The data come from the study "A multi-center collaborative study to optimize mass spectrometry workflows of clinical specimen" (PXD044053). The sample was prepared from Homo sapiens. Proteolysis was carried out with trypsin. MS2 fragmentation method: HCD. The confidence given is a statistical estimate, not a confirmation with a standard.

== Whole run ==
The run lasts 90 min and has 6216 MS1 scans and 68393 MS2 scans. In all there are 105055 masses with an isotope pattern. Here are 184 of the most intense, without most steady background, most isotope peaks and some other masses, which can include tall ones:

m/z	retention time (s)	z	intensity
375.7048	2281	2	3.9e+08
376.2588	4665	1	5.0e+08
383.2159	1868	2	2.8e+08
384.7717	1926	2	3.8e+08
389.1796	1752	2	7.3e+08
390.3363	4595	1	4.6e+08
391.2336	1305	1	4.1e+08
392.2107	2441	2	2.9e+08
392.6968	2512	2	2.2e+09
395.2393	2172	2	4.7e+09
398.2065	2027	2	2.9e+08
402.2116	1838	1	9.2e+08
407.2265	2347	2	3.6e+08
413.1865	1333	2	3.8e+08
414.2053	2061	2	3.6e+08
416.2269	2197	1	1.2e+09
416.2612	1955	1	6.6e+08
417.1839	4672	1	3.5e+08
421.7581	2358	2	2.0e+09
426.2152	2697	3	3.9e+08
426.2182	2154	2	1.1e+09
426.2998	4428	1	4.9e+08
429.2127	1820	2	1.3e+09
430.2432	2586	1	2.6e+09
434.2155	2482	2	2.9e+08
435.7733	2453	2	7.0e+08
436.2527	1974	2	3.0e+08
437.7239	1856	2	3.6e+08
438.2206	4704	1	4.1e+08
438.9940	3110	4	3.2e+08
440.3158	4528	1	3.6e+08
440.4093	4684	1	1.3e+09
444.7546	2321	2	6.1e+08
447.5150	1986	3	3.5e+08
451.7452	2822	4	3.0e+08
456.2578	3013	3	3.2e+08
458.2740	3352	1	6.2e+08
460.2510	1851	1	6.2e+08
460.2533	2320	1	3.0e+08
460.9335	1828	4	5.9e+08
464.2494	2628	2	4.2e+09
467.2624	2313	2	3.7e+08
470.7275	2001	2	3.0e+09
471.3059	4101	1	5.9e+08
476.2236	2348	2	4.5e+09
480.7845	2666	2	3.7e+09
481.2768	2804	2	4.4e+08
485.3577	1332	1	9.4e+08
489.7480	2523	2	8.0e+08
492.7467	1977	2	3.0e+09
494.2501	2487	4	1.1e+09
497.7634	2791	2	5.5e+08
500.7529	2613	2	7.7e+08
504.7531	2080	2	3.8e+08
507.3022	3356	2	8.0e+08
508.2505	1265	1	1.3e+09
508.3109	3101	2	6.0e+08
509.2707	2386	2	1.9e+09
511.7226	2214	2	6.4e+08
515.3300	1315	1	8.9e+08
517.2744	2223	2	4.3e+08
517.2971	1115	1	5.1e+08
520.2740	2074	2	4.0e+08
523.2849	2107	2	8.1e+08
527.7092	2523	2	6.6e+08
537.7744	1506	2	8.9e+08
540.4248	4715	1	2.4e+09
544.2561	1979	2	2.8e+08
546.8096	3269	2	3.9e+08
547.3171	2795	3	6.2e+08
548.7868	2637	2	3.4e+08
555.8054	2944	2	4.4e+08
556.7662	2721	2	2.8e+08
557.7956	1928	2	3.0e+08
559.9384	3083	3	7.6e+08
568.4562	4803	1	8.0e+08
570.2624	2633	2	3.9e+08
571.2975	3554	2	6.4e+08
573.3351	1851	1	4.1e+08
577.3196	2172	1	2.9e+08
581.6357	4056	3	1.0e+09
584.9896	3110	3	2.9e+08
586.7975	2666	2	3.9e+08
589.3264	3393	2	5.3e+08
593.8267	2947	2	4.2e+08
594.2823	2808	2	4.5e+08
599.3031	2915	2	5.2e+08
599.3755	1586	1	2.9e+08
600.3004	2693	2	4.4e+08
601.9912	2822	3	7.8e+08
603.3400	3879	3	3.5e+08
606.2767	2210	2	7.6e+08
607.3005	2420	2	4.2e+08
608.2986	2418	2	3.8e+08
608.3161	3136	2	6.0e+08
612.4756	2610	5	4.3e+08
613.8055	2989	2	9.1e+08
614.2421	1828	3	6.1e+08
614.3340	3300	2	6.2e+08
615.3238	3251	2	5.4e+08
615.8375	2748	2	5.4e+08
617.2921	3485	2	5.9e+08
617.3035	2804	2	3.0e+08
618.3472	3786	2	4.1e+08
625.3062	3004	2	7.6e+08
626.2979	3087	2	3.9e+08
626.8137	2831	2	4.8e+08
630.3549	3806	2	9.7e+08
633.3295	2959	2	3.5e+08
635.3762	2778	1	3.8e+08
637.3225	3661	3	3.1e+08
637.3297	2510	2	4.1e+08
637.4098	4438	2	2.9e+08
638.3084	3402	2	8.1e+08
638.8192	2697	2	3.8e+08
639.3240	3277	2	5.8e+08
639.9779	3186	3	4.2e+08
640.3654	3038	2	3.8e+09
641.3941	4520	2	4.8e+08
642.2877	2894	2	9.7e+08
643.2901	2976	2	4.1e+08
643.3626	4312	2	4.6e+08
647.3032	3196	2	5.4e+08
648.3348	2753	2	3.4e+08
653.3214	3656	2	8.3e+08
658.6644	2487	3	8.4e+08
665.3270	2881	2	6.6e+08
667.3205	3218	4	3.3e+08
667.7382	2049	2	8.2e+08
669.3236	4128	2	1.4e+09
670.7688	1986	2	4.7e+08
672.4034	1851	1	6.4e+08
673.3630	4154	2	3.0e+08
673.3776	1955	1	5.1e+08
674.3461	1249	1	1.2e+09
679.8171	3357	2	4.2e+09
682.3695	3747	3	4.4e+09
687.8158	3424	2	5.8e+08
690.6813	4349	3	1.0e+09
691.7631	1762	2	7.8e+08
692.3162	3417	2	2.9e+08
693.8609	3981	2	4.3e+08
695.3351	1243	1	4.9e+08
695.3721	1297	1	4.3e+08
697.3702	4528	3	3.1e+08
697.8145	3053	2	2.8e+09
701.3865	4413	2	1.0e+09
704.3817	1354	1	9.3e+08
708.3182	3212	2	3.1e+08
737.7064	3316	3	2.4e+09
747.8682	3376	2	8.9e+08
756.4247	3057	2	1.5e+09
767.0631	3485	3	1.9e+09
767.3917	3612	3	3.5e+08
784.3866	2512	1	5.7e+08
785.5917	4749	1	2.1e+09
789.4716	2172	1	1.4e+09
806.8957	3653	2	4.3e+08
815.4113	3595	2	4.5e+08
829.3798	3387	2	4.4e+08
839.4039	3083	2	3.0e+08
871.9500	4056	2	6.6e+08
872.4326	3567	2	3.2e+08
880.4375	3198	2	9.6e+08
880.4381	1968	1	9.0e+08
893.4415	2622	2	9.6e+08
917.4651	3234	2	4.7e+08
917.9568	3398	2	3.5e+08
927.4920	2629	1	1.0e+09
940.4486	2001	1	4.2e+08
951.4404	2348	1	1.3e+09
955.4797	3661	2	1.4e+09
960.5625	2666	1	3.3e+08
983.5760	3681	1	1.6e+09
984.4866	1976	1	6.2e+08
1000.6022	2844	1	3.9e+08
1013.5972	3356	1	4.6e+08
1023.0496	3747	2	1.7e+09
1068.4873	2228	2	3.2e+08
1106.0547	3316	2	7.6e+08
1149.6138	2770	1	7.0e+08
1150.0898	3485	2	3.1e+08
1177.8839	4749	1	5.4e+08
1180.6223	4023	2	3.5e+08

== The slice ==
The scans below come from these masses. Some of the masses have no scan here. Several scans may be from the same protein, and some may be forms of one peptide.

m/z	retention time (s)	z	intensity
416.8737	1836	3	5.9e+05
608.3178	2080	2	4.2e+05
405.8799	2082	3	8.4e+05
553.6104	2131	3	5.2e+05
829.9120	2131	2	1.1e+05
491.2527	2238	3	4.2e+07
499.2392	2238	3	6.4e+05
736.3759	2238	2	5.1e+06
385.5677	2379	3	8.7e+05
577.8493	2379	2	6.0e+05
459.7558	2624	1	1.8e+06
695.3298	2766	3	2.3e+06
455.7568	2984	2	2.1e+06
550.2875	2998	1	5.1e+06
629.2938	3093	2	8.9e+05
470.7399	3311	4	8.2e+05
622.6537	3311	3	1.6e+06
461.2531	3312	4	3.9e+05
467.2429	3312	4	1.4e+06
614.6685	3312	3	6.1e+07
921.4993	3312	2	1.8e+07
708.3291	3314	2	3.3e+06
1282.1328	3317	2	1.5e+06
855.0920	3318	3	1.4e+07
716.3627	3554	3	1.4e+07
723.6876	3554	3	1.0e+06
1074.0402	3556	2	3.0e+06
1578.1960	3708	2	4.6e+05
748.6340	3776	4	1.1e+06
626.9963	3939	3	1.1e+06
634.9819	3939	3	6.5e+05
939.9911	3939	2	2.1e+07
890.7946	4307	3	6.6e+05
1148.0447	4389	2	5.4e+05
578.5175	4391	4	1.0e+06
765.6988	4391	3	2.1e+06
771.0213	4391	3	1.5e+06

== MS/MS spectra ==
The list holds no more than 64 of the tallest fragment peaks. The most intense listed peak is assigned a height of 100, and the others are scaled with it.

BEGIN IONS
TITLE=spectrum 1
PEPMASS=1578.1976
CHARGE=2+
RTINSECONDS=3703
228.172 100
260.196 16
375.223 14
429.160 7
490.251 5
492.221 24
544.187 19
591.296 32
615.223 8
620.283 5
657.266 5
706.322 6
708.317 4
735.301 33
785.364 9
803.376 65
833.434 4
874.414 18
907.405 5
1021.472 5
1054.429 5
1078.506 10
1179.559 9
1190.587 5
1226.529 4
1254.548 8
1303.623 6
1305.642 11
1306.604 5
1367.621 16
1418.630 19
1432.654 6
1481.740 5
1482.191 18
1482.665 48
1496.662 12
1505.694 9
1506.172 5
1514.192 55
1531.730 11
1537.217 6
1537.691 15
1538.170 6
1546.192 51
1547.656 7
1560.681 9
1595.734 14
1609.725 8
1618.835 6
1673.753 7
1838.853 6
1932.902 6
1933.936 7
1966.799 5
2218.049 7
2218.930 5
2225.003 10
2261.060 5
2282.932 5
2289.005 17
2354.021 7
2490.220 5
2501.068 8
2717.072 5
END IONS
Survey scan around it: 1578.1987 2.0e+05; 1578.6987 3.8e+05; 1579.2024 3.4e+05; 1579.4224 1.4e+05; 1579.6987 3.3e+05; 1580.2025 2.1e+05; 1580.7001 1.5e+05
Ion assignments:
260.196,y2
375.223,y3
429.160,int PDTD
490.251,y4
492.221,b4
544.187,int PDTDD
591.296,y5
620.283,b5
706.322,y6
735.301,b6
785.364,y7-H2O
803.376,y7
874.414,y8
907.405,b8
1021.472,y9
1054.429,b9
1078.506,y10
1179.559,y11
1254.548,b11
1303.623,b12-CH4SO
1367.621,b12
1418.630,y26²⁺
1482.665,b13
1496.662,y27²⁺
1546.192,prec-CH4SO²⁺
1560.681,y14
1595.734,b14
1673.753,y15
2289.005,b21-CH4SO
Assignment: YRGDQDATM(+15.99)SILDISM(+31.99)MTGFAPDTDDLK
Confidence in the match: 0.50
Also possible: YRGDQDATM(+15.99)SILDISMM(+31.99)TGFAPDTDDLK, 0.40
From: Complement C3 (C3, P01024)

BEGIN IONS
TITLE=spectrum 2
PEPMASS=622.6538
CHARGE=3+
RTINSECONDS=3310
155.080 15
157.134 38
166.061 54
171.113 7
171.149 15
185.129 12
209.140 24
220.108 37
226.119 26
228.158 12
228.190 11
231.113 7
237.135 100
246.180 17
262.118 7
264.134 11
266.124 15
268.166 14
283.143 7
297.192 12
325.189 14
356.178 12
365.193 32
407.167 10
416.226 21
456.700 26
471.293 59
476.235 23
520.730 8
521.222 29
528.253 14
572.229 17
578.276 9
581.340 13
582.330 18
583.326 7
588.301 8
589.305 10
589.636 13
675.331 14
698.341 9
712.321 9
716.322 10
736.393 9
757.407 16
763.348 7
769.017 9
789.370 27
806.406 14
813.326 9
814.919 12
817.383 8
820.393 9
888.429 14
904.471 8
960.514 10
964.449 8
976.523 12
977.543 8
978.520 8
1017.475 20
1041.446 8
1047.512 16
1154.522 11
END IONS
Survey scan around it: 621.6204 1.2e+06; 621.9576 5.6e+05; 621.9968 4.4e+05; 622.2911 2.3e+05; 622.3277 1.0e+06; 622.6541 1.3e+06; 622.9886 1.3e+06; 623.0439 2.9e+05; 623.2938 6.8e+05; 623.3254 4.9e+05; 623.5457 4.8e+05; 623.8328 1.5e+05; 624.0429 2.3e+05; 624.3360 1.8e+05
Ion assignments:
209.140,a2
226.119,int PGA
237.135,b2
246.180,y2
325.189,int PGAV
365.193,b3
471.293,y5
521.222,b8²⁺
528.253,b4
582.330,y6-NH3
589.636,y15³⁺
675.331,b5
698.341,b11²⁺
789.370,b6
806.406,y14-H2O²⁺
888.429,b7
960.514,y9-H2O
978.520,y9
1041.446,b8
1154.522,b9
Assignment: VHQYFNVELIQPGAVK with an aluminium ion in place of three protons (+23.958 Da) (unlocalised)
Confidence in the match: 0.90
From: Complement C3 (C3, P01024)

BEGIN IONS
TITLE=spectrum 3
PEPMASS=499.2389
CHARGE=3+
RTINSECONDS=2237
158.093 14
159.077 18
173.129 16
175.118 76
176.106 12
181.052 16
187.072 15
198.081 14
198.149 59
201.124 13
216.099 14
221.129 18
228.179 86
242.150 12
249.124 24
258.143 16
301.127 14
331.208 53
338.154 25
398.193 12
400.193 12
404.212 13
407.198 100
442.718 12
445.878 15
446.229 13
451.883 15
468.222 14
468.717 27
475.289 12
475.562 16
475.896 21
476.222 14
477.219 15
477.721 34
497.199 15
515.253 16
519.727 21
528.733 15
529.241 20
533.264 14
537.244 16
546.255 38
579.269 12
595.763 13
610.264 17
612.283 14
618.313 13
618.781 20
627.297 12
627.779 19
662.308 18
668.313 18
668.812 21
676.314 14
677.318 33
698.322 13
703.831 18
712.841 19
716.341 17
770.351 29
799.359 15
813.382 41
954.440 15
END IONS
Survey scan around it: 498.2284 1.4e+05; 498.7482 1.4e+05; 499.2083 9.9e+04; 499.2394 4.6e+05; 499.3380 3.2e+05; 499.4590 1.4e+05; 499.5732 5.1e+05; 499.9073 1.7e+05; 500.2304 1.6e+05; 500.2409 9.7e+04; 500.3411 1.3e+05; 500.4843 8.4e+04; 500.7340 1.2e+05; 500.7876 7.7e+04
Ion assignments: none
Assignment: no reliable match

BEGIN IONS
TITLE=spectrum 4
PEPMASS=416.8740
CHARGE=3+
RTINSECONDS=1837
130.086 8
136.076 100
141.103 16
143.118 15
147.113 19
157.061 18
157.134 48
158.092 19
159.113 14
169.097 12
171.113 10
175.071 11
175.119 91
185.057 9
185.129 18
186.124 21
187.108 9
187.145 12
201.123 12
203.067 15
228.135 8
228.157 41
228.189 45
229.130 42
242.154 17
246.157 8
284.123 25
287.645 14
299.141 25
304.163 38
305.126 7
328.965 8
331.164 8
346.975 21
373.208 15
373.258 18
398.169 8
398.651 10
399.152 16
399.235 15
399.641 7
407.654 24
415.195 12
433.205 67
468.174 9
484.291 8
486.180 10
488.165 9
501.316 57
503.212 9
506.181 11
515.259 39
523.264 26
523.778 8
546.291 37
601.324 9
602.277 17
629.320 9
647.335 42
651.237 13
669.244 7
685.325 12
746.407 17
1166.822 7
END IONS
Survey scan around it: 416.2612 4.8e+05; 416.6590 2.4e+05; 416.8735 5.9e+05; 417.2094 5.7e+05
Ion assignments:
158.092,y1-NH3
175.071,a2
175.119,y1
185.057,b2-H2O
203.067,b2
304.163,y2
415.195,y3-H2O
433.205,y3
486.180,b4-NH3
503.212,b4
515.259,y8-NH3²⁺
523.778,y8²⁺
546.291,y4
602.277,b5
629.320,y5-H2O
647.335,y5
685.325,b6-H2O
746.407,y6
Assignment: SDDK(+57.02)VTLEER
Confidence in the match: 0.70
Also possible: SDD(+57.02)KVTLEER, 0.05
From: Complement C3 (C3, P01024), if the peptide is right

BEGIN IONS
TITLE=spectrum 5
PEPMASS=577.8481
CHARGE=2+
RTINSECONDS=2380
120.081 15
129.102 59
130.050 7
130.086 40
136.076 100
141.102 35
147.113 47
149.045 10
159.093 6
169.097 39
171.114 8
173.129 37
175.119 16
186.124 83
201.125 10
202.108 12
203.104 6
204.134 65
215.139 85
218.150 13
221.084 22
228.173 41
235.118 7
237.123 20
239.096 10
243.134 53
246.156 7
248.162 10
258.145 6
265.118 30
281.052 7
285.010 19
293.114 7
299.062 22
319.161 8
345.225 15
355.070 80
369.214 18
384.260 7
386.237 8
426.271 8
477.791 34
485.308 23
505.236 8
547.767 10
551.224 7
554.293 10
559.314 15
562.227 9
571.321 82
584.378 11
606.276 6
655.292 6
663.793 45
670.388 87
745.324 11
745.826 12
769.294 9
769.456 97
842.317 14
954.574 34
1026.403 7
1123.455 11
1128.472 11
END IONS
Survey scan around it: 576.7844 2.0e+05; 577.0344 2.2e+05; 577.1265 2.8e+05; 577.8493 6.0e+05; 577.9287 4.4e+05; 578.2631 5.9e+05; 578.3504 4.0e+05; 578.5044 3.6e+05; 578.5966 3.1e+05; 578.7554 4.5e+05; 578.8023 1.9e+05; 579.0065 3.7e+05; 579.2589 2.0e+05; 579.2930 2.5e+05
Ion assignments:
173.129,a2
175.119,y1
201.125,b2
345.225,y3
369.214,b3-NH3
384.260,int K(+57.02)VV
386.237,b3
477.791,y8²⁺
485.308,b4
554.293,y5-NH3
571.321,y5
584.378,b5
670.388,y6
769.456,y7
954.574,y8
Assignment: SLK(+57.02)VVPEGIR
Confidence in the match: 0.90
From: Complement C3 (C3, P01024)

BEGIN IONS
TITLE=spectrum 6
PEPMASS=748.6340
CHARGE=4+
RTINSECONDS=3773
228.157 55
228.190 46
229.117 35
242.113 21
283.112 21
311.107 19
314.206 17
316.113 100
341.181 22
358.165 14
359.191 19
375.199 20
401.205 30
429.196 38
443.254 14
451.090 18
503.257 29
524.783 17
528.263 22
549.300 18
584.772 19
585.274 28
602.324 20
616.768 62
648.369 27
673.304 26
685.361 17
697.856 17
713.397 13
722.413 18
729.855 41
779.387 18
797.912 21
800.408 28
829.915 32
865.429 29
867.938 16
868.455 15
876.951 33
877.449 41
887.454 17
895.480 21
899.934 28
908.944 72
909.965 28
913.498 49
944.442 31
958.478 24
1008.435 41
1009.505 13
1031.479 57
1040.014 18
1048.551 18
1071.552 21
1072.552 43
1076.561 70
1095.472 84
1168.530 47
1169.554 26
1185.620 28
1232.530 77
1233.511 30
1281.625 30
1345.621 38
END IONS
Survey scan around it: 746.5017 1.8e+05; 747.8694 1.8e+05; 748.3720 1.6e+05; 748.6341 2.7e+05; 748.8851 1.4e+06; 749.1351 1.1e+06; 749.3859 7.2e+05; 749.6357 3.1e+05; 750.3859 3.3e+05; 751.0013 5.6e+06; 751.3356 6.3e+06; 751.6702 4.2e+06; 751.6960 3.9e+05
Ion assignments:
229.117,int DL
314.206,int TVI
316.113,b3
359.191,int VSAT
375.199,y3
401.205,a4
429.196,b4
503.257,y4
528.263,b5
584.772,y11-CH4SO²⁺
602.324,y5
616.768,y11²⁺
673.304,y12²⁺
685.361,y6-CH4SO
697.856,y13-CH4SO²⁺
729.855,y13²⁺
779.387,y14²⁺
797.912,y15-CH4SO²⁺
800.408,b8
829.915,y15²⁺
865.429,y16²⁺
876.951,y17-CH4SO²⁺
877.449,y17-CH4SO²⁺ 13C
895.480,b9-H2O
899.934,y17-H2O²⁺
908.944,y17²⁺
913.498,b9
944.442,y9-CH4SO
958.478,y18²⁺
1008.435,y9
1031.479,y10-CH4SO
1040.014,y19²⁺
1076.561,b10
1095.472,y10
1168.530,y11-CH4SO
1232.530,y11
1345.621,y12
Assignment: AEDLVGKSLYVSATVILHSGSDM(+15.99)VQAER
Confidence in the match: 0.99
From: Complement C3 (C3, P01024)

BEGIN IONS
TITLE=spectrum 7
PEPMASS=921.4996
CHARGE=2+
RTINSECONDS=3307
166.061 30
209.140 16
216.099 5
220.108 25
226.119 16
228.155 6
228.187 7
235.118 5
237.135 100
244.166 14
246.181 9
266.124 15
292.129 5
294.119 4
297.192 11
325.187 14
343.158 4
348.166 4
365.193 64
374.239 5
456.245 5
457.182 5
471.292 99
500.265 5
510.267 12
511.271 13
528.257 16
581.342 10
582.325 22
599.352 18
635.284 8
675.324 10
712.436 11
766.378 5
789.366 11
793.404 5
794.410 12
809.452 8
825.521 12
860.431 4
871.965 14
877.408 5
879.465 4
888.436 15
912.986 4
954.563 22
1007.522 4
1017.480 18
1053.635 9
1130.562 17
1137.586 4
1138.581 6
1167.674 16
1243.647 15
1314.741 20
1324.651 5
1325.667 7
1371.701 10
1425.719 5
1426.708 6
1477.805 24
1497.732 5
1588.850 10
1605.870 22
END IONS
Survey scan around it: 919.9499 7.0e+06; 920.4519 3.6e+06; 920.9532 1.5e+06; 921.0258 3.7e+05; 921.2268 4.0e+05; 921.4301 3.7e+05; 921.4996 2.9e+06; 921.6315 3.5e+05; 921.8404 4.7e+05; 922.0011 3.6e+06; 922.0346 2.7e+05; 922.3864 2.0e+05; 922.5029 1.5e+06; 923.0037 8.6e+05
Relative to scan 2, this peptide measures about 23.95 Da lighter. Shared peaks include scan 2's b2, b3, b4, b5, b6, b7, y2 and y5. Shifted by that mass: scan 2's b8 to 1017.480, b9 to 1130.562, y9 to 954.563.
Ion assignments:
209.140,a2
226.119,int QP
237.135,b2
246.181,y2
266.124,int HQ
292.129,int QY
325.187,int PGAV
343.158,int NVE
348.166,b3-NH3
365.193,b3
374.239,y4
456.245,int NVEL
471.292,y5
500.265,a4
528.257,b4
582.325,y6-NH3
599.352,y6
675.324,b5
712.436,y7
789.366,b6
825.521,y8
871.965,y15²⁺
888.436,b7
912.986,prec-NH3²⁺
954.563,y9
1017.480,b8
1053.635,y10
1130.562,b9
1167.674,y11
1243.647,b10
1314.741,y12
1371.701,b11
1477.805,y13
1588.850,y14-NH3
1605.870,y14
Assignment: VHQYFNVELIQPGAVK
Confidence in the match: 0.99
From: Complement C3 (C3, P01024)

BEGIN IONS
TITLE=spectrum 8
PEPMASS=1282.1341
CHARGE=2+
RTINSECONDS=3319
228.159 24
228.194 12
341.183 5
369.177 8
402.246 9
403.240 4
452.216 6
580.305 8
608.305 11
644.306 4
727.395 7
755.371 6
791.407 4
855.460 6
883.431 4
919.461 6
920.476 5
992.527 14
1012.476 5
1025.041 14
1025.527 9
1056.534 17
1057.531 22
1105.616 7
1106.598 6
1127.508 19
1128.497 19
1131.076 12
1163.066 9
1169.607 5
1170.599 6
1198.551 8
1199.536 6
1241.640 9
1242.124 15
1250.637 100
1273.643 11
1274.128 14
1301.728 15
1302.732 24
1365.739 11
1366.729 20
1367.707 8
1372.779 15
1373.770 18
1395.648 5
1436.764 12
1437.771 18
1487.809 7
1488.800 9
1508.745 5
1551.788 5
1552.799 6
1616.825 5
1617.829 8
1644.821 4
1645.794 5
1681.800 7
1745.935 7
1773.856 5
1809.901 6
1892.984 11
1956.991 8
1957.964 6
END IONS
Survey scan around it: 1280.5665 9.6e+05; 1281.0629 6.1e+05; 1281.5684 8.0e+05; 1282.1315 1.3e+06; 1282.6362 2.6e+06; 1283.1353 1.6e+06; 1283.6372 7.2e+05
Ion assignments:
341.183,int KPD
369.177,int PDGV
402.246,y4
452.216,b4
608.305,b6
644.306,int PDGVFQ
755.371,b7
791.407,y7
883.431,b8
919.461,y8
992.527,y9-CH4SO
1012.476,b9
1056.534,y9
1057.531,y9 13C
1105.616,y10-CH4SO
1127.508,b10
1169.607,y10
1198.551,b11
1273.643,prec-NH3²⁺
1301.728,y12-CH4SO
1302.732,y12-CH4SO 13C
1365.739,y12
1372.779,y13-CH4SO
1436.764,y13
1437.771,y13 13C
1551.788,y14
1552.799,y14 13C
1644.821,b15
Assignment: (-17.03)-QKPDGVFQEDAPVIHQEM(+15.99)IGGLR
Confidence in the match: 0.99
From: Complement C3 (C3, P01024)

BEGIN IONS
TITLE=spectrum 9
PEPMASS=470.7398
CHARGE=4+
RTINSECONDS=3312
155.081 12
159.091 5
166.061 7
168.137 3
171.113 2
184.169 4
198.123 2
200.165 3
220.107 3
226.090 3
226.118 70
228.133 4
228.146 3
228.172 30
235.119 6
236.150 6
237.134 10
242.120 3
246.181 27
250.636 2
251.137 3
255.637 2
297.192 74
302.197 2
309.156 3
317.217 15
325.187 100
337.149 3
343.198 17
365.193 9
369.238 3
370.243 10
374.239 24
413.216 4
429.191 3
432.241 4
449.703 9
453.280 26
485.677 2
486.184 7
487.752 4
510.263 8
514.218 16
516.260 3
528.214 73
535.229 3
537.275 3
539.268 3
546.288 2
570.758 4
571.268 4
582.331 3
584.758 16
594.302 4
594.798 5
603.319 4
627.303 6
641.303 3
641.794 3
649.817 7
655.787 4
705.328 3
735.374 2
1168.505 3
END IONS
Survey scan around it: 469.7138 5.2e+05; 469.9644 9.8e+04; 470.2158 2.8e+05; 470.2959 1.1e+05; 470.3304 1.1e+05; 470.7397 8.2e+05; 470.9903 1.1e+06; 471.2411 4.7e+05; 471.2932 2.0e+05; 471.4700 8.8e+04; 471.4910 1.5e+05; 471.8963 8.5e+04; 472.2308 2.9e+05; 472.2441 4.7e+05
Compared with scan 7, the neutral mass is about 37.95 Da heavier. The peaks in common include scan 7's b2, b3, y2 and y4. Moved by the same mass: scan 7's b9 to 1168.505.
Ion assignments:
226.118,int PGA
228.133,int GAV
228.172,y2-H2O
236.150,y5²⁺
237.134,b2
246.181,y2
317.217,y3
325.187,int PGAV
365.193,b3
374.239,y4
429.191,int HQY
487.752,y9-H2O²⁺
528.214,b8²⁺
546.288,y10²⁺
582.331,y6-NH3
584.758,b9²⁺
594.302,y15³⁺
594.798,y11-NH3²⁺
603.319,y11²⁺
641.303,b10²⁺
705.328,b11²⁺
1168.505,b9
Assignment: VHQYFNVELIQPGAVK + a calcium ion in place of two protons (+37.947 Da) (site open)
Confidence in the match: 0.90
From: Complement C3 (C3, P01024)

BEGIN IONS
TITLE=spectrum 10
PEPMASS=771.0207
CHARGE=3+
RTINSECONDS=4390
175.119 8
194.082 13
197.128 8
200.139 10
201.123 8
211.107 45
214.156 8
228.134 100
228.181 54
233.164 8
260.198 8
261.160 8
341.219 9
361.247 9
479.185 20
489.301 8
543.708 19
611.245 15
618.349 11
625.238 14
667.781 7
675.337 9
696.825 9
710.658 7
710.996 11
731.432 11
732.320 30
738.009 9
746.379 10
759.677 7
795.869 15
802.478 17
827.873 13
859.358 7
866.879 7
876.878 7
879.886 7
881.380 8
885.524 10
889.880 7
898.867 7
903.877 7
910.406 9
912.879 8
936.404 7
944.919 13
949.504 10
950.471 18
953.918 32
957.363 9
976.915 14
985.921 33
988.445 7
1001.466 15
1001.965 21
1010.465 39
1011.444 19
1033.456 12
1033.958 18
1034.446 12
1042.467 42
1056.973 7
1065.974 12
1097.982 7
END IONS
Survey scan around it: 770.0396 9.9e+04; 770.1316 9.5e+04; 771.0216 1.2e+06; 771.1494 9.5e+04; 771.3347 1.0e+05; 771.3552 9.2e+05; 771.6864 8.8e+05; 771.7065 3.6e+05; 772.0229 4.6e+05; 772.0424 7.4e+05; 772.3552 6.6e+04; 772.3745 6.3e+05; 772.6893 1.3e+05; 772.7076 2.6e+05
Ion assignments:
200.139,a2
201.123,int LS
211.107,b2-NH3
228.134,b2
260.198,y2
341.219,b3
361.247,y3
489.301,y4
618.349,y5
731.432,y6
795.869,y13-CH4SO²⁺
802.478,y7
827.873,y13²⁺
876.878,y14-NH3²⁺
949.504,y8
957.363,b8
976.915,y16-H2O²⁺
985.921,y16²⁺
1010.465,y17-CH4SO²⁺
1033.456,y17-H2O²⁺
1033.958,y17-NH3²⁺
1042.467,y17²⁺
1097.982,y18-NH3²⁺
Assignment: VQLSNDFDEYIM(+15.99)AIEQTIK plus a calcium ion in place of two protons (+37.947 Da), site not determined
Confidence in the match: 0.90
From: Complement C3 (C3, P01024)

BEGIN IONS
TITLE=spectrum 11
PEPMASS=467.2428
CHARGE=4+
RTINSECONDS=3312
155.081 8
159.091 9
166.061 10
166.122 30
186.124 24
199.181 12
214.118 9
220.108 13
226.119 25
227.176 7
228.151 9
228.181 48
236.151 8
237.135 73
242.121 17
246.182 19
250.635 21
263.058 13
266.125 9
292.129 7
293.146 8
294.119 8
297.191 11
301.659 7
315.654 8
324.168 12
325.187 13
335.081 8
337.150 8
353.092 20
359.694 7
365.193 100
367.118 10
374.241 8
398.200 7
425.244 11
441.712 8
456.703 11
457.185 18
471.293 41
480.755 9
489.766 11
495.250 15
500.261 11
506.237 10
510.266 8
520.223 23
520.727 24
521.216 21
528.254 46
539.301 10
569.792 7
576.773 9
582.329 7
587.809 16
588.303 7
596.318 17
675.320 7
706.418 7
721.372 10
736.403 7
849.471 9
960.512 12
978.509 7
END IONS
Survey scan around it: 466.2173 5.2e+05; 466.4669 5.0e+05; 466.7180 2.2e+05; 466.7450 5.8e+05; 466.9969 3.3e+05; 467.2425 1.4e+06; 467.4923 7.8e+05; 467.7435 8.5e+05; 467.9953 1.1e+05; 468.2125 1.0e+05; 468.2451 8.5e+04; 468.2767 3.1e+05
The same neutral mass and time as scan 2, whose b2, b3, b4, b5, b8²⁺, y2, y5 and y9 are here too. So this is probably the same peptide, although on its own this scan gives no match.
Ion assignments: none
Assignment: no reliable match

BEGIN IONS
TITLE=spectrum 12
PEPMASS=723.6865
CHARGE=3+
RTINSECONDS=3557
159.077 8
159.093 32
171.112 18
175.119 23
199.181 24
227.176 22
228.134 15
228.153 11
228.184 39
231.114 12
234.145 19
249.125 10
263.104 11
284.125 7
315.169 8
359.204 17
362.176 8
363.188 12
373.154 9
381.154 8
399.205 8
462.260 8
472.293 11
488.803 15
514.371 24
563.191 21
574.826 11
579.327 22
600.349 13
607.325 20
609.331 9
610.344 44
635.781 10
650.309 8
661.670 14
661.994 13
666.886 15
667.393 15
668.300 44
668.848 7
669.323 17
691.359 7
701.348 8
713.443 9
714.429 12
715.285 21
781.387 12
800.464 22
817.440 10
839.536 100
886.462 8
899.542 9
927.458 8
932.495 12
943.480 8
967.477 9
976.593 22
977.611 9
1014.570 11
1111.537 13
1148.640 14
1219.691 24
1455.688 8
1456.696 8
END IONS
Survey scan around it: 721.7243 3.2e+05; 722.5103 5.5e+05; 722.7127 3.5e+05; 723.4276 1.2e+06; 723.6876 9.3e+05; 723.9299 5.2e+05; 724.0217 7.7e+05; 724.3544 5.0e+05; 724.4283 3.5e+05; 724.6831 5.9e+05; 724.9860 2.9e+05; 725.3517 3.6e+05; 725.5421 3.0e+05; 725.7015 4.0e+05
Ion assignments:
159.077,a2
175.119,y1
228.134,y4-NH3²⁺
284.125,b3
359.204,y3
472.293,y4
600.349,y5
635.781,b11²⁺
661.670,y17³⁺
713.443,y6
800.464,y7
817.440,y14²⁺
899.542,y8
943.480,y16²⁺
1014.570,y9
Assignment: DAPDHQELNLDVSLQLPSR and a sodium ion in place of a proton (+21.982 Da), position not fixed by the fragments
Confidence in the match: 0.90
From: Complement C3 (C3, P01024)

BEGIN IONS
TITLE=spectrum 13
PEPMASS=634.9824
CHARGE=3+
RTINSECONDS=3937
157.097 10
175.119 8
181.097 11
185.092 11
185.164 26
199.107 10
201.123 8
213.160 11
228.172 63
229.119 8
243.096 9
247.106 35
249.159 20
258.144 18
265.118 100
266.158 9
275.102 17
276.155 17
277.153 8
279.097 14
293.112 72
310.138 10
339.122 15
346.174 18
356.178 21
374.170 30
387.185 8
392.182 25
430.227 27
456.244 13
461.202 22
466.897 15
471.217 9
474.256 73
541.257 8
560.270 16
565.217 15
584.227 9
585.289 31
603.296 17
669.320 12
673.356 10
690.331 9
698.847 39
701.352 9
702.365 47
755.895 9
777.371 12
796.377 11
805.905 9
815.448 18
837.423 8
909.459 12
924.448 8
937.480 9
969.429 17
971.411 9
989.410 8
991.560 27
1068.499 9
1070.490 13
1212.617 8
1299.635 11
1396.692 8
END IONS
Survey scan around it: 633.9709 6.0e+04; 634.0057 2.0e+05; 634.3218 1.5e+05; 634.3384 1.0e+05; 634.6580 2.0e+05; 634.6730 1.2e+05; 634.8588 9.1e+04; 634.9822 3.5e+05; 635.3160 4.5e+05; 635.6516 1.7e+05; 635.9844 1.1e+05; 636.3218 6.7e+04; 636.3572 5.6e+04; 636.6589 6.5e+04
Ion assignments:
157.097,int PS-CO
181.097,int PT-H2O
185.092,int PS
185.164,int VL-CO
199.107,int PT
213.160,int VL
229.119,y4-NH3²⁺
258.144,y2-H2O
265.118,a2
275.102,b2-H2O
276.155,y2
293.112,b2
374.170,b3-H2O
392.182,b3
456.244,y4-H2O
474.256,y4
584.227,int PSFE(+23.96)V
585.289,y5-H2O
603.296,y5
702.365,y6
805.905,y14²⁺
815.448,y7
971.411,b8-H2O
989.410,b8
Assignment: EYVLPSFEVIVEPTEK, carrying an aluminium ion in place of three protons (+23.958 Da) at an undetermined site
Confidence in the match: 0.90
From: Complement C3 (C3, P01024)

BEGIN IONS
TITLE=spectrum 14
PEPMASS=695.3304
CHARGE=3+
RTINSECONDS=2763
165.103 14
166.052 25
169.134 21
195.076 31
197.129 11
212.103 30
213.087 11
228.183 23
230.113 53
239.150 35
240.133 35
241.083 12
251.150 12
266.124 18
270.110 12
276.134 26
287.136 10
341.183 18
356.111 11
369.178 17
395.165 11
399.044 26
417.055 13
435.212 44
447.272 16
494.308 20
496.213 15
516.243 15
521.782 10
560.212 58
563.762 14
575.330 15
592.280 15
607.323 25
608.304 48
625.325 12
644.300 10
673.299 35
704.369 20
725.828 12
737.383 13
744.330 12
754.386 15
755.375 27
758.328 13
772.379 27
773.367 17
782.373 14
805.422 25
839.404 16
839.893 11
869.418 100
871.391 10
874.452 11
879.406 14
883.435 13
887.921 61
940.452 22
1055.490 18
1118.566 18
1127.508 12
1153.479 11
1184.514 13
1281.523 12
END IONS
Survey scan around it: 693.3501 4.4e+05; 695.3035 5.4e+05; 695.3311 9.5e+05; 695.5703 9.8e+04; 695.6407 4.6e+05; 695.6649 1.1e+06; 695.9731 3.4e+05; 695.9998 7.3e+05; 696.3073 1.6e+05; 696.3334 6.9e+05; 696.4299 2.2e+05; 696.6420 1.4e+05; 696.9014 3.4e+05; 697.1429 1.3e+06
Ion assignments:
166.052,y1
169.134,int PV-CO
197.129,int PV
213.087,int PD
239.150,b2-H2O
240.133,b2-NH3
251.150,int IH
266.124,int HQ
270.110,int PDG
276.134,int FQ
341.183,int KPD
369.178,int PDGV
395.165,int HQE
435.212,y7²⁺
447.272,int PVIH
496.213,y4-CH4SO
516.243,int PDGVF
560.212,y4
563.762,b10-H2O²⁺
575.330,int PVIHQ
607.323,b6-H2O
608.304,b6-NH3
625.325,b6
644.300,int PDGVFQ
673.299,y5
704.369,int PVIHQE
754.386,b7-H2O
755.375,b7-NH3
772.379,y6
805.422,y7-CH4SO
869.418,y7
883.435,b8-NH3
940.452,y8
1055.490,y9
1127.508,b10-NH3
1184.514,y10
Assignment: QKPDGVFQEDAPVIHQEM(+15.99)
Confidence in the match: 0.70
Also possible: QKPDGVFQEDAPVIH(+15.99)QEM, 0.25
From: Complement C3 (C3, P01024)

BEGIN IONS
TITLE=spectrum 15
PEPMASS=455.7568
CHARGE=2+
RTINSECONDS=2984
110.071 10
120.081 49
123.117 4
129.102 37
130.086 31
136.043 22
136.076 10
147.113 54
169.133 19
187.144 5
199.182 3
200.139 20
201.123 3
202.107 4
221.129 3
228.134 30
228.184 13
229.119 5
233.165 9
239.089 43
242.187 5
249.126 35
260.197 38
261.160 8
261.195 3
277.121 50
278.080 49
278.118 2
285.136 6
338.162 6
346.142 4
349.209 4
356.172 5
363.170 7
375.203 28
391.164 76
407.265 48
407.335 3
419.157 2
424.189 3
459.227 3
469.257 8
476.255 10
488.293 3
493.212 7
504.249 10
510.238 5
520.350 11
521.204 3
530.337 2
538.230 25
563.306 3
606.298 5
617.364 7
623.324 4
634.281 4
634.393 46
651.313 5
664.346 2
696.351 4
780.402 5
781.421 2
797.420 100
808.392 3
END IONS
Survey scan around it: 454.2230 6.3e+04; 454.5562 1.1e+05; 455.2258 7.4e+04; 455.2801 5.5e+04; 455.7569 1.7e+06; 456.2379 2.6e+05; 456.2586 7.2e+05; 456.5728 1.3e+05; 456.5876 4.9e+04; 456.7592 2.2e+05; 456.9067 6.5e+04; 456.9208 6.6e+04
Ion assignments:
120.081,F immonium
129.102,y1-H2O
130.086,y1-NH3
147.113,y1
200.139,int NI-CO
228.134,int NI
233.165,int IF-CO
242.187,y2-H2O
249.126,a2
260.197,y2
261.160,int IF
277.121,b2
278.080,int M(+31.99)N
363.170,a3
375.203,int NIF
391.164,b3
407.265,y3
476.255,a4
504.249,b4
520.350,y4
538.230,int M(+31.99)NIF
617.364,y5-NH3
623.324,a5
634.393,y5
651.313,b5
780.402,y6-NH3
797.420,y6
Assignment: LM(+31.99)NIFLK
Confidence in the match: 0.90
From: Complement C3 (C3, P01024)

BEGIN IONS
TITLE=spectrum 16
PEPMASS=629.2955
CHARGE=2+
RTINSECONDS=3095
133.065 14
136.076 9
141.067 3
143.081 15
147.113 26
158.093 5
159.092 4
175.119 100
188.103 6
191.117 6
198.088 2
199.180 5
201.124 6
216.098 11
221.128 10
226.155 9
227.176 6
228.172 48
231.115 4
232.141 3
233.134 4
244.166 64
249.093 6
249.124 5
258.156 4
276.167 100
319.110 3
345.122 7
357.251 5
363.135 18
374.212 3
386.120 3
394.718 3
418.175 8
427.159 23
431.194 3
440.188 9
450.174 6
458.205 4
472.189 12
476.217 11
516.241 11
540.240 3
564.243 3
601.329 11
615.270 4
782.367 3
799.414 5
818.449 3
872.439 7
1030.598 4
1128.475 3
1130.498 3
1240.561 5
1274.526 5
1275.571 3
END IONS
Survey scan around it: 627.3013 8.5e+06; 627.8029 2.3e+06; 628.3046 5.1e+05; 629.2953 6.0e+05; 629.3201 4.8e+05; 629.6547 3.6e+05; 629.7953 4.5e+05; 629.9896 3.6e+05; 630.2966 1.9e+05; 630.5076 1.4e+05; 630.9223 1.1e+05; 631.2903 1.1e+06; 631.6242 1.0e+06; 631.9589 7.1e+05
Ion assignments:
158.093,y1-NH3
175.119,y1
188.103,a2
198.088,b2-H2O
199.180,int IL-CO
216.098,b2
227.176,int IL
258.156,y2-H2O
276.167,y2
345.122,b3-H2O
363.135,b3
374.212,int M(+15.99)IL
427.159,y3
458.205,b4-H2O
476.217,b4
540.240,y4
782.367,y6
Assignment: NTM(+15.99)ILEIC(+47.98)TR
Confidence in the match: 0.90
From: Complement C3 (C3, P01024)

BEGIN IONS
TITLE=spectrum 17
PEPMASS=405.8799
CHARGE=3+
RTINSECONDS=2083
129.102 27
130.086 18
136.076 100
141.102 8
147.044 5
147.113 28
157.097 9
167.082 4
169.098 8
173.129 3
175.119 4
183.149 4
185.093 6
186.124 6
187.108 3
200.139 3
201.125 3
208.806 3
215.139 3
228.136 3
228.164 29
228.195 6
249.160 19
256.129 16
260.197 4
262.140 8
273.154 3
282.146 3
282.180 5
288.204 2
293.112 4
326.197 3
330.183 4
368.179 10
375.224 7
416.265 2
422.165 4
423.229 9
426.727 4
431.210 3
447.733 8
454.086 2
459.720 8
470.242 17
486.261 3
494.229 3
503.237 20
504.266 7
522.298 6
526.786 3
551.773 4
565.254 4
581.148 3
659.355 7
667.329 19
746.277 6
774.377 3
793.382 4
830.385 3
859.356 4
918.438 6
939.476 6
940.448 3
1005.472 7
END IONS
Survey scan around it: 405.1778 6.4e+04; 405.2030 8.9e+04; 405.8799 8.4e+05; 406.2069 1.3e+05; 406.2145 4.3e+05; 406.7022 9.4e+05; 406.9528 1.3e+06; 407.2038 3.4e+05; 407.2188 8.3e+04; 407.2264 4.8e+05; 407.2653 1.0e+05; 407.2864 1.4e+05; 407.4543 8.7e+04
Ion assignments:
129.102,y1-H2O
130.086,y1-NH3
136.076,Y immonium
147.113,y1
173.129,int IS-CO
201.125,int IS
249.160,a2
262.140,y2
273.154,int SK(+57.02)
293.112,int YE
375.224,y3
426.727,y6²⁺
470.242,y7²⁺
504.266,y4
526.786,y8²⁺
667.329,y5
939.476,y7
Assignment: YISK(+57.02)YELDK
Confidence in the match: 0.90
From: Complement C3 (C3, P01024)

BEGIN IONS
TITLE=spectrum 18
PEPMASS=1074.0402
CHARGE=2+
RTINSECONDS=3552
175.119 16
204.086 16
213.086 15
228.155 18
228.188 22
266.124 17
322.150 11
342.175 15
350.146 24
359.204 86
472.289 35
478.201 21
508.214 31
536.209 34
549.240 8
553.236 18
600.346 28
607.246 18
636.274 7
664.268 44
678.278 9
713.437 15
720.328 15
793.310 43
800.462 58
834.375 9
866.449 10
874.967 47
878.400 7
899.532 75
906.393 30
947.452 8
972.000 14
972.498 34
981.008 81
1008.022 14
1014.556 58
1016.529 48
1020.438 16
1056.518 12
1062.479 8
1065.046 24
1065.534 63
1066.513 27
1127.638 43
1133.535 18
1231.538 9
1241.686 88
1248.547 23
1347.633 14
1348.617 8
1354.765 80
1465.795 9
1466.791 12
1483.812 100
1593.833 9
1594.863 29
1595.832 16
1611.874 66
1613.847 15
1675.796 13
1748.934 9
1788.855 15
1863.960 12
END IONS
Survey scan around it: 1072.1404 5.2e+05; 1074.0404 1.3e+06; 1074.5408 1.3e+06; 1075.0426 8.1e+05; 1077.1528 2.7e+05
Compared with scan 12, this peptide measures about 21.97 Da lighter. Shared peaks include scan 12's y1, y3, y4, y5, y6, y7, y8 and y9.
Ion assignments:
175.119,y1
213.086,int PD
266.124,int HQ
342.175,y3-NH3
350.146,int PDH
359.204,y3
472.289,y4
478.201,int PDHQ
508.214,a5
536.209,b5
600.346,y5
607.246,int PDHQE
636.274,a6
664.268,b6
713.437,y6
720.328,int PDHQEL
793.310,b7
800.462,y7
866.449,y15-NH3²⁺
874.967,y15²⁺
878.400,a8
899.532,y8
906.393,b8
972.000,y17-H2O²⁺
972.498,y17-NH3²⁺
981.008,y17²⁺
1008.022,y18-NH3²⁺
1014.556,y9
1016.529,y18²⁺
1020.438,b9
1065.046,prec-H2O²⁺
1065.534,prec-NH3²⁺
1127.638,y10
1241.686,y11
1248.547,b11
1354.765,y12
1465.795,y13-H2O
1466.791,y13-NH3
1483.812,y13
1611.874,y14
1675.796,b15
1748.934,y15
1863.960,y16
Assignment: DAPDHQELNLDVSLQLPSR
Confidence in the match: 0.99
From: Complement C3 (C3, P01024)

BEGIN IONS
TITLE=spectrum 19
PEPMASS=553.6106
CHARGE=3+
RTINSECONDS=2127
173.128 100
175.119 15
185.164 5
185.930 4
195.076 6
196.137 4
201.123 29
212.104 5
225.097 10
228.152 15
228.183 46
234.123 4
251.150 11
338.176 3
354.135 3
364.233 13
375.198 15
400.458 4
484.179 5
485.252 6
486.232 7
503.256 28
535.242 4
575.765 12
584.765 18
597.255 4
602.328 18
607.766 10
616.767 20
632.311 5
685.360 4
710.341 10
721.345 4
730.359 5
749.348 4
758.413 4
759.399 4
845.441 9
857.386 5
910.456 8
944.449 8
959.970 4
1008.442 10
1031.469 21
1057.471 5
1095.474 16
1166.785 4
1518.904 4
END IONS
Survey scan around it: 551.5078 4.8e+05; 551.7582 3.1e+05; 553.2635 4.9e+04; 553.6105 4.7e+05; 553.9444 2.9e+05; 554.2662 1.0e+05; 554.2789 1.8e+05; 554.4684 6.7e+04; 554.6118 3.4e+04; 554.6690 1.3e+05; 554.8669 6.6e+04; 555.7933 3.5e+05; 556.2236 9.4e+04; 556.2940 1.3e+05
Relative to scan 6, the neutral mass is about 1332.70 Da lighter. The peaks in common include scan 6's y3, y4, y5, y9, y10 and y11²⁺.
Ion assignments:
173.128,a2
175.119,y1
201.123,b2
225.097,int HS
251.150,int LH
364.233,int ILH
375.198,y3
485.252,y4-H2O
486.232,y4-NH3
503.256,y4
584.765,y11-CH4SO²⁺
602.328,y5
607.766,y11-H2O²⁺
616.767,y11²⁺
685.360,y6-CH4SO
721.345,y13-NH3²⁺
910.456,b9
1008.442,y9
1031.469,y10-CH4SO
1095.474,y10
Assignment: TVILHSGSDM(+15.99)VQAER
Confidence in the match: 0.99
From: Complement C3 (C3, P01024)

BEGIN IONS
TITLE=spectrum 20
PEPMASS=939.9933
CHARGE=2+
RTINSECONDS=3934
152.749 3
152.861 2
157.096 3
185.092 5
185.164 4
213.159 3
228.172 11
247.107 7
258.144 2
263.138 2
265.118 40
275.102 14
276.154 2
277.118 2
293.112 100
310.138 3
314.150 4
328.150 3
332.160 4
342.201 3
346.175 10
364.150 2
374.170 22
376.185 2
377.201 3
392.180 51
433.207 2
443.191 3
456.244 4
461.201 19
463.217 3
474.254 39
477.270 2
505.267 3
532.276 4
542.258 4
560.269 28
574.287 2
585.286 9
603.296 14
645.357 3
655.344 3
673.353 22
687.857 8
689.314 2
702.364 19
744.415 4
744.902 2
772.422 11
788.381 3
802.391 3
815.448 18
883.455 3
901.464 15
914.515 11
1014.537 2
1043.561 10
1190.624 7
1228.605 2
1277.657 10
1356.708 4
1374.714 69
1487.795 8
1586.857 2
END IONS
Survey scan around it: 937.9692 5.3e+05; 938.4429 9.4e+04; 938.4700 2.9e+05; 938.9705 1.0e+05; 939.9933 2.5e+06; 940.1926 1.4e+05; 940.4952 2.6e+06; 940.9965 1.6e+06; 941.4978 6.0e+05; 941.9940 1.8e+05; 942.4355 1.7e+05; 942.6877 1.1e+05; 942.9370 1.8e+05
Against scan 13, this peptide measures about 23.95 Da lighter. The peaks in common include that scan's b2, b3, y2, y4, y5, y6 and y7.
Ion assignments:
157.096,int PS-CO
185.092,int PS
185.164,int VL-CO
213.159,int VL
258.144,y2-H2O
263.138,int YV
265.118,a2
275.102,b2-H2O
276.154,y2
277.118,int FE
293.112,b2
310.138,int EPT-H2O
314.150,int PSF-H2O
328.150,int EPT
332.160,int PSF
342.201,int EVI
364.150,int SFE
374.170,b3-H2O
376.185,int FEV
377.201,y3
392.180,b3
456.244,y4-H2O
461.201,int PSFE
463.217,int SFEV
474.254,y4
477.270,a4
505.267,b4
560.269,int PSFEV
585.286,y5-H2O
603.296,y5
673.353,int PSFEVI
687.857,y12²⁺
702.364,y6
815.448,y7
914.515,y8
1043.561,y9
1190.624,y10
1277.657,y11
1356.708,y12-H2O
1374.714,y12
1487.795,y13
1586.857,y14
Assignment: EYVLPSFEVIVEPTEK
Confidence in the match: 0.99
From: Complement C3 (C3, P01024)

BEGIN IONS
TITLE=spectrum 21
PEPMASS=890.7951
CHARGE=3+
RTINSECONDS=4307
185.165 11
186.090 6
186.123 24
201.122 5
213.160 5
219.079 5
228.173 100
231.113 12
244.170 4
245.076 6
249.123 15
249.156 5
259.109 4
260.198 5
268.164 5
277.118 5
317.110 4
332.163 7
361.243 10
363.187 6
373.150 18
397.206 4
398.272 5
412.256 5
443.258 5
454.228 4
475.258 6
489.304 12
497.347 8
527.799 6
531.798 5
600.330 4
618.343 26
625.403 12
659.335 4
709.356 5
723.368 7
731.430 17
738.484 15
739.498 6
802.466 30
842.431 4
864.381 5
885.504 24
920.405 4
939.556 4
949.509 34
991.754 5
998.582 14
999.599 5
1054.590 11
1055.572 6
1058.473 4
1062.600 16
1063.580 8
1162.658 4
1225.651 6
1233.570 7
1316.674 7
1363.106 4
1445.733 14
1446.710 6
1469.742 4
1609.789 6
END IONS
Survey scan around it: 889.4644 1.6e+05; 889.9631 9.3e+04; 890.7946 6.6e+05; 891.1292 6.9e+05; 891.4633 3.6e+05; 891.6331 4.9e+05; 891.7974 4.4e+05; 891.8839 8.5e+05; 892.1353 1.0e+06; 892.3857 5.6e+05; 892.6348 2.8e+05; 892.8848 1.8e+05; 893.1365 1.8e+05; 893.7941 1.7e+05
Against scan 10, the neutral mass is about 359.32 Da heavier. Recurring here: that scan's y2, y3, y4, y5, y6, y7 and y8. Shifted by that mass: that scan's b8 to 1316.674 (b11 here).
Ion assignments:
185.165,a2
201.122,int LS
213.160,b2
219.079,int M(+15.99)A
245.076,int DE
260.198,y2
317.110,int SND
332.163,int IM(+15.99)A
361.243,y3
398.272,b3
443.258,y8-CH4SO²⁺
475.258,y8²⁺
489.304,y4
497.347,b4
527.799,b9²⁺
531.798,y9²⁺
600.330,y5-H2O
618.343,y5
625.403,b5
723.368,b12²⁺
731.430,y6
738.484,b6
802.466,y7
885.504,y8-CH4SO
939.556,b8
949.509,y8
1054.590,b9
1062.600,y9
1225.651,y10
1316.674,b11
1445.733,b12
1469.742,y12
Assignment: LVK(+57.02)VQLSNDFDEYIM(+15.99)AIEQTIK
Confidence in the match: 0.85
From: Complement C3 (C3, P01024)

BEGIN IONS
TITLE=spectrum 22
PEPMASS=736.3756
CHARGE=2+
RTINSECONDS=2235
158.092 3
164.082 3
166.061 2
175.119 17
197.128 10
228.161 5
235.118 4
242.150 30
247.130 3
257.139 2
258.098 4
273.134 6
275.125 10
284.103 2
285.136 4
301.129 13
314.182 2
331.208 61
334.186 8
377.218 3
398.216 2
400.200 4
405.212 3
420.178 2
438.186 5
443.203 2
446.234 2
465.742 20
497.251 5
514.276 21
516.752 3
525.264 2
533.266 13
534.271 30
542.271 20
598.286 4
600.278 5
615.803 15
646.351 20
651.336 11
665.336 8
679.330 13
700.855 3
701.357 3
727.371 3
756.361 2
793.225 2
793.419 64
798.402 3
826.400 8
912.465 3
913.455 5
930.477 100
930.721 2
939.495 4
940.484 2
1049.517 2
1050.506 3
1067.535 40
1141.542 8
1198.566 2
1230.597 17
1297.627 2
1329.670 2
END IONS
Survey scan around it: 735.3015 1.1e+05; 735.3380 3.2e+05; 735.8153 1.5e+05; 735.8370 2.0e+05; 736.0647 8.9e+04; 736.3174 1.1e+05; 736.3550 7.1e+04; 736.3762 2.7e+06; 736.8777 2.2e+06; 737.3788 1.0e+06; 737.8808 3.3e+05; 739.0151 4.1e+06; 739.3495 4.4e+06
Ion assignments:
158.092,y1-NH3
175.119,y1
242.150,b3
247.130,int HH-CO
257.139,int HF-CO
273.134,int YH-CO
275.125,int HH
285.136,int HF
301.129,int YH
314.182,y3-NH3
331.208,y3
377.218,a4
398.216,int HFI
400.200,int VYH
405.212,b4
438.186,int YHH
446.234,y4
465.742,y8²⁺
514.276,a5
525.264,y9-H2O²⁺
533.266,y5
534.271,y9²⁺
542.271,b5
615.803,y10²⁺
646.351,y6
651.336,a6
665.336,y11²⁺
679.330,b6
700.855,y12²⁺
701.357,y12²⁺ 13C
727.371,prec-H2O²⁺
793.419,y7
798.402,a7
826.400,b7
912.465,y8-H2O
913.455,y8-NH3
930.477,y8
1049.517,y9-H2O
1050.506,y9-NH3
1067.535,y9
1141.542,b10
1198.566,b11
1230.597,y10
1297.627,b12
1329.670,y11
Assignment: AAVYHHFISDGVR
Confidence in the match: 0.99
From: Complement C3 (C3, P01024)

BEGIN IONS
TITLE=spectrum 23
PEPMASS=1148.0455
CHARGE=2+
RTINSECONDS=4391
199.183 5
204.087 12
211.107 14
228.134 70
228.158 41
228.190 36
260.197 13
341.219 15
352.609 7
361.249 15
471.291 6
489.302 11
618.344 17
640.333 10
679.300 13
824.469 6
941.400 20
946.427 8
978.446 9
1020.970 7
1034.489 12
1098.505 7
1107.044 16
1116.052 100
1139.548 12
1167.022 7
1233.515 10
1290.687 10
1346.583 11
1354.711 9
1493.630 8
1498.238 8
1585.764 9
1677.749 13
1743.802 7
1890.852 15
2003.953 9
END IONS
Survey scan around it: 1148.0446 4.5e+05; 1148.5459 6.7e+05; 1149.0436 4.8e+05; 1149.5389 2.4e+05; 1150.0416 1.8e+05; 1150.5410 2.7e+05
Relative to scan 10, this peptide measures about 15.96 Da lighter. Shared peaks include scan 10's b2, b3, y2, y3, y4 and y5. Moved by the same mass, divided by the ion's charge: scan 10's b8 to 941.400, y17²⁺ to 1034.489.
Ion assignments:
211.107,b2-NH3
228.134,b2
260.197,y2
341.219,b3
361.249,y3
471.291,y4-H2O
489.302,y4
618.344,y5
679.300,b6
941.400,b8
1034.489,y17²⁺
1098.505,y18²⁺
1116.052,prec-CH4SO²⁺
1139.548,prec-NH3²⁺
1233.515,b10
1346.583,b11
1354.711,y11
1493.630,b12
1677.749,b14
2003.953,y17-CH4SO
Assignment: VQLSNDFDEYIM(+15.99)AIEQTIK plus a sodium ion in place of a proton (+21.982 Da), site not determined
Confidence in the match: 0.90
From: Complement C3 (C3, P01024)

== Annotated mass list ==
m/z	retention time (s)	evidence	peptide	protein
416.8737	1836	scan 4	SDDK(+57.02)VTLEER (uncertain)	C3, if the peptide is right
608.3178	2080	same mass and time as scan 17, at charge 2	YISK(+57.02)YELDK	C3
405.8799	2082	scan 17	YISK(+57.02)YELDK	C3
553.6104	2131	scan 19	TVILHSGSDM(+15.99)VQAER	C3
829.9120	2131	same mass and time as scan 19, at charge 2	TVILHSGSDM(+15.99)VQAER	C3
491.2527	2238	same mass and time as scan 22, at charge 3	AAVYHHFISDGVR	C3
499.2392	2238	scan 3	unassigned	-
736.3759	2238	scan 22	AAVYHHFISDGVR	C3
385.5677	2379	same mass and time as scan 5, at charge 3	SLK(+57.02)VVPEGIR	C3
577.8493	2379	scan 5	SLK(+57.02)VVPEGIR	C3
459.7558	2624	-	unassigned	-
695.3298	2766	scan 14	QKPDGVFQEDAPVIHQEM(+15.99) (site uncertain)	C3
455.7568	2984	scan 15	LM(+31.99)NIFLK	C3
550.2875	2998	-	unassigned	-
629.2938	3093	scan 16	NTM(+15.99)ILEIC(+47.98)TR	C3
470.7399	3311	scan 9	VHQYFNVELIQPGAVK with a calcium ion in place of two protons (+37.947 Da); the site is not settled	C3
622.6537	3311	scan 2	VHQYFNVELIQPGAVK + an aluminium ion in place of three protons (+23.958 Da) (site open)	C3
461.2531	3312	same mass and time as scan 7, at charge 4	VHQYFNVELIQPGAVK	C3
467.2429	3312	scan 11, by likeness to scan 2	VHQYFNVELIQPGAVK with an aluminium ion in place of three protons (+23.958 Da); the site is not settled	C3
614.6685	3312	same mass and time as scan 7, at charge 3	VHQYFNVELIQPGAVK	C3
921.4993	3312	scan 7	VHQYFNVELIQPGAVK	C3
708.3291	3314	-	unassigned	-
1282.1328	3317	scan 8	(-17.03)-QKPDGVFQEDAPVIHQEM(+15.99)IGGLR	C3
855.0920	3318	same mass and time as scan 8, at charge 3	(-17.03)-QKPDGVFQEDAPVIHQEM(+15.99)IGGLR	C3
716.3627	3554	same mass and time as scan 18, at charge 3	DAPDHQELNLDVSLQLPSR	C3
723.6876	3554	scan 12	DAPDHQELNLDVSLQLPSR with a sodium ion in place of a proton (+21.982 Da) (unlocalised)	C3
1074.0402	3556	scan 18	DAPDHQELNLDVSLQLPSR	C3
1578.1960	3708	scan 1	YRGDQDATM(+15.99)SILDISM(+31.99)MTGFAPDTDDLK (site uncertain)	C3
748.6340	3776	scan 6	AEDLVGKSLYVSATVILHSGSDM(+15.99)VQAER	C3
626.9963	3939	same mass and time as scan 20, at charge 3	EYVLPSFEVIVEPTEK	C3
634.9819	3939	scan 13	EYVLPSFEVIVEPTEK + an aluminium ion in place of three protons (+23.958 Da) (site open)	C3
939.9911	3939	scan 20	EYVLPSFEVIVEPTEK	C3
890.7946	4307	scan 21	LVK(+57.02)VQLSNDFDEYIM(+15.99)AIEQTIK	C3
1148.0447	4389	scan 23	VQLSNDFDEYIM(+15.99)AIEQTIK with a sodium ion in place of a proton (+21.982 Da); the site is not settled	C3
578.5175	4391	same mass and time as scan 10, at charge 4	VQLSNDFDEYIM(+15.99)AIEQTIK with a calcium ion in place of two protons (+37.947 Da); the site is not settled	C3
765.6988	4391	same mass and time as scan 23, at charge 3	VQLSNDFDEYIM(+15.99)AIEQTIK + a sodium ion in place of a proton (+21.982 Da) (site open)	C3
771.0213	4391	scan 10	VQLSNDFDEYIM(+15.99)AIEQTIK with a calcium ion in place of two protons (+37.947 Da); the site is not settled	C3

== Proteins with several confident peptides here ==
- Scans 1, 2, 5, 6, 7, 8, 9, 10, 12, 13, 14, 15, 16, 17, 18, 19, 20, 21, 22 and 23: 15 peptides of Complement C3 (C3, P01024). These scans cover residues 226-241, 316-343, 790-796, 914-926, 928-937, 1112-1134, 1285-1303, 1382-1419, 1428-1436, 1463-1478 and 1549-1570 of its 1663 residues. Scan 4 may belong here too.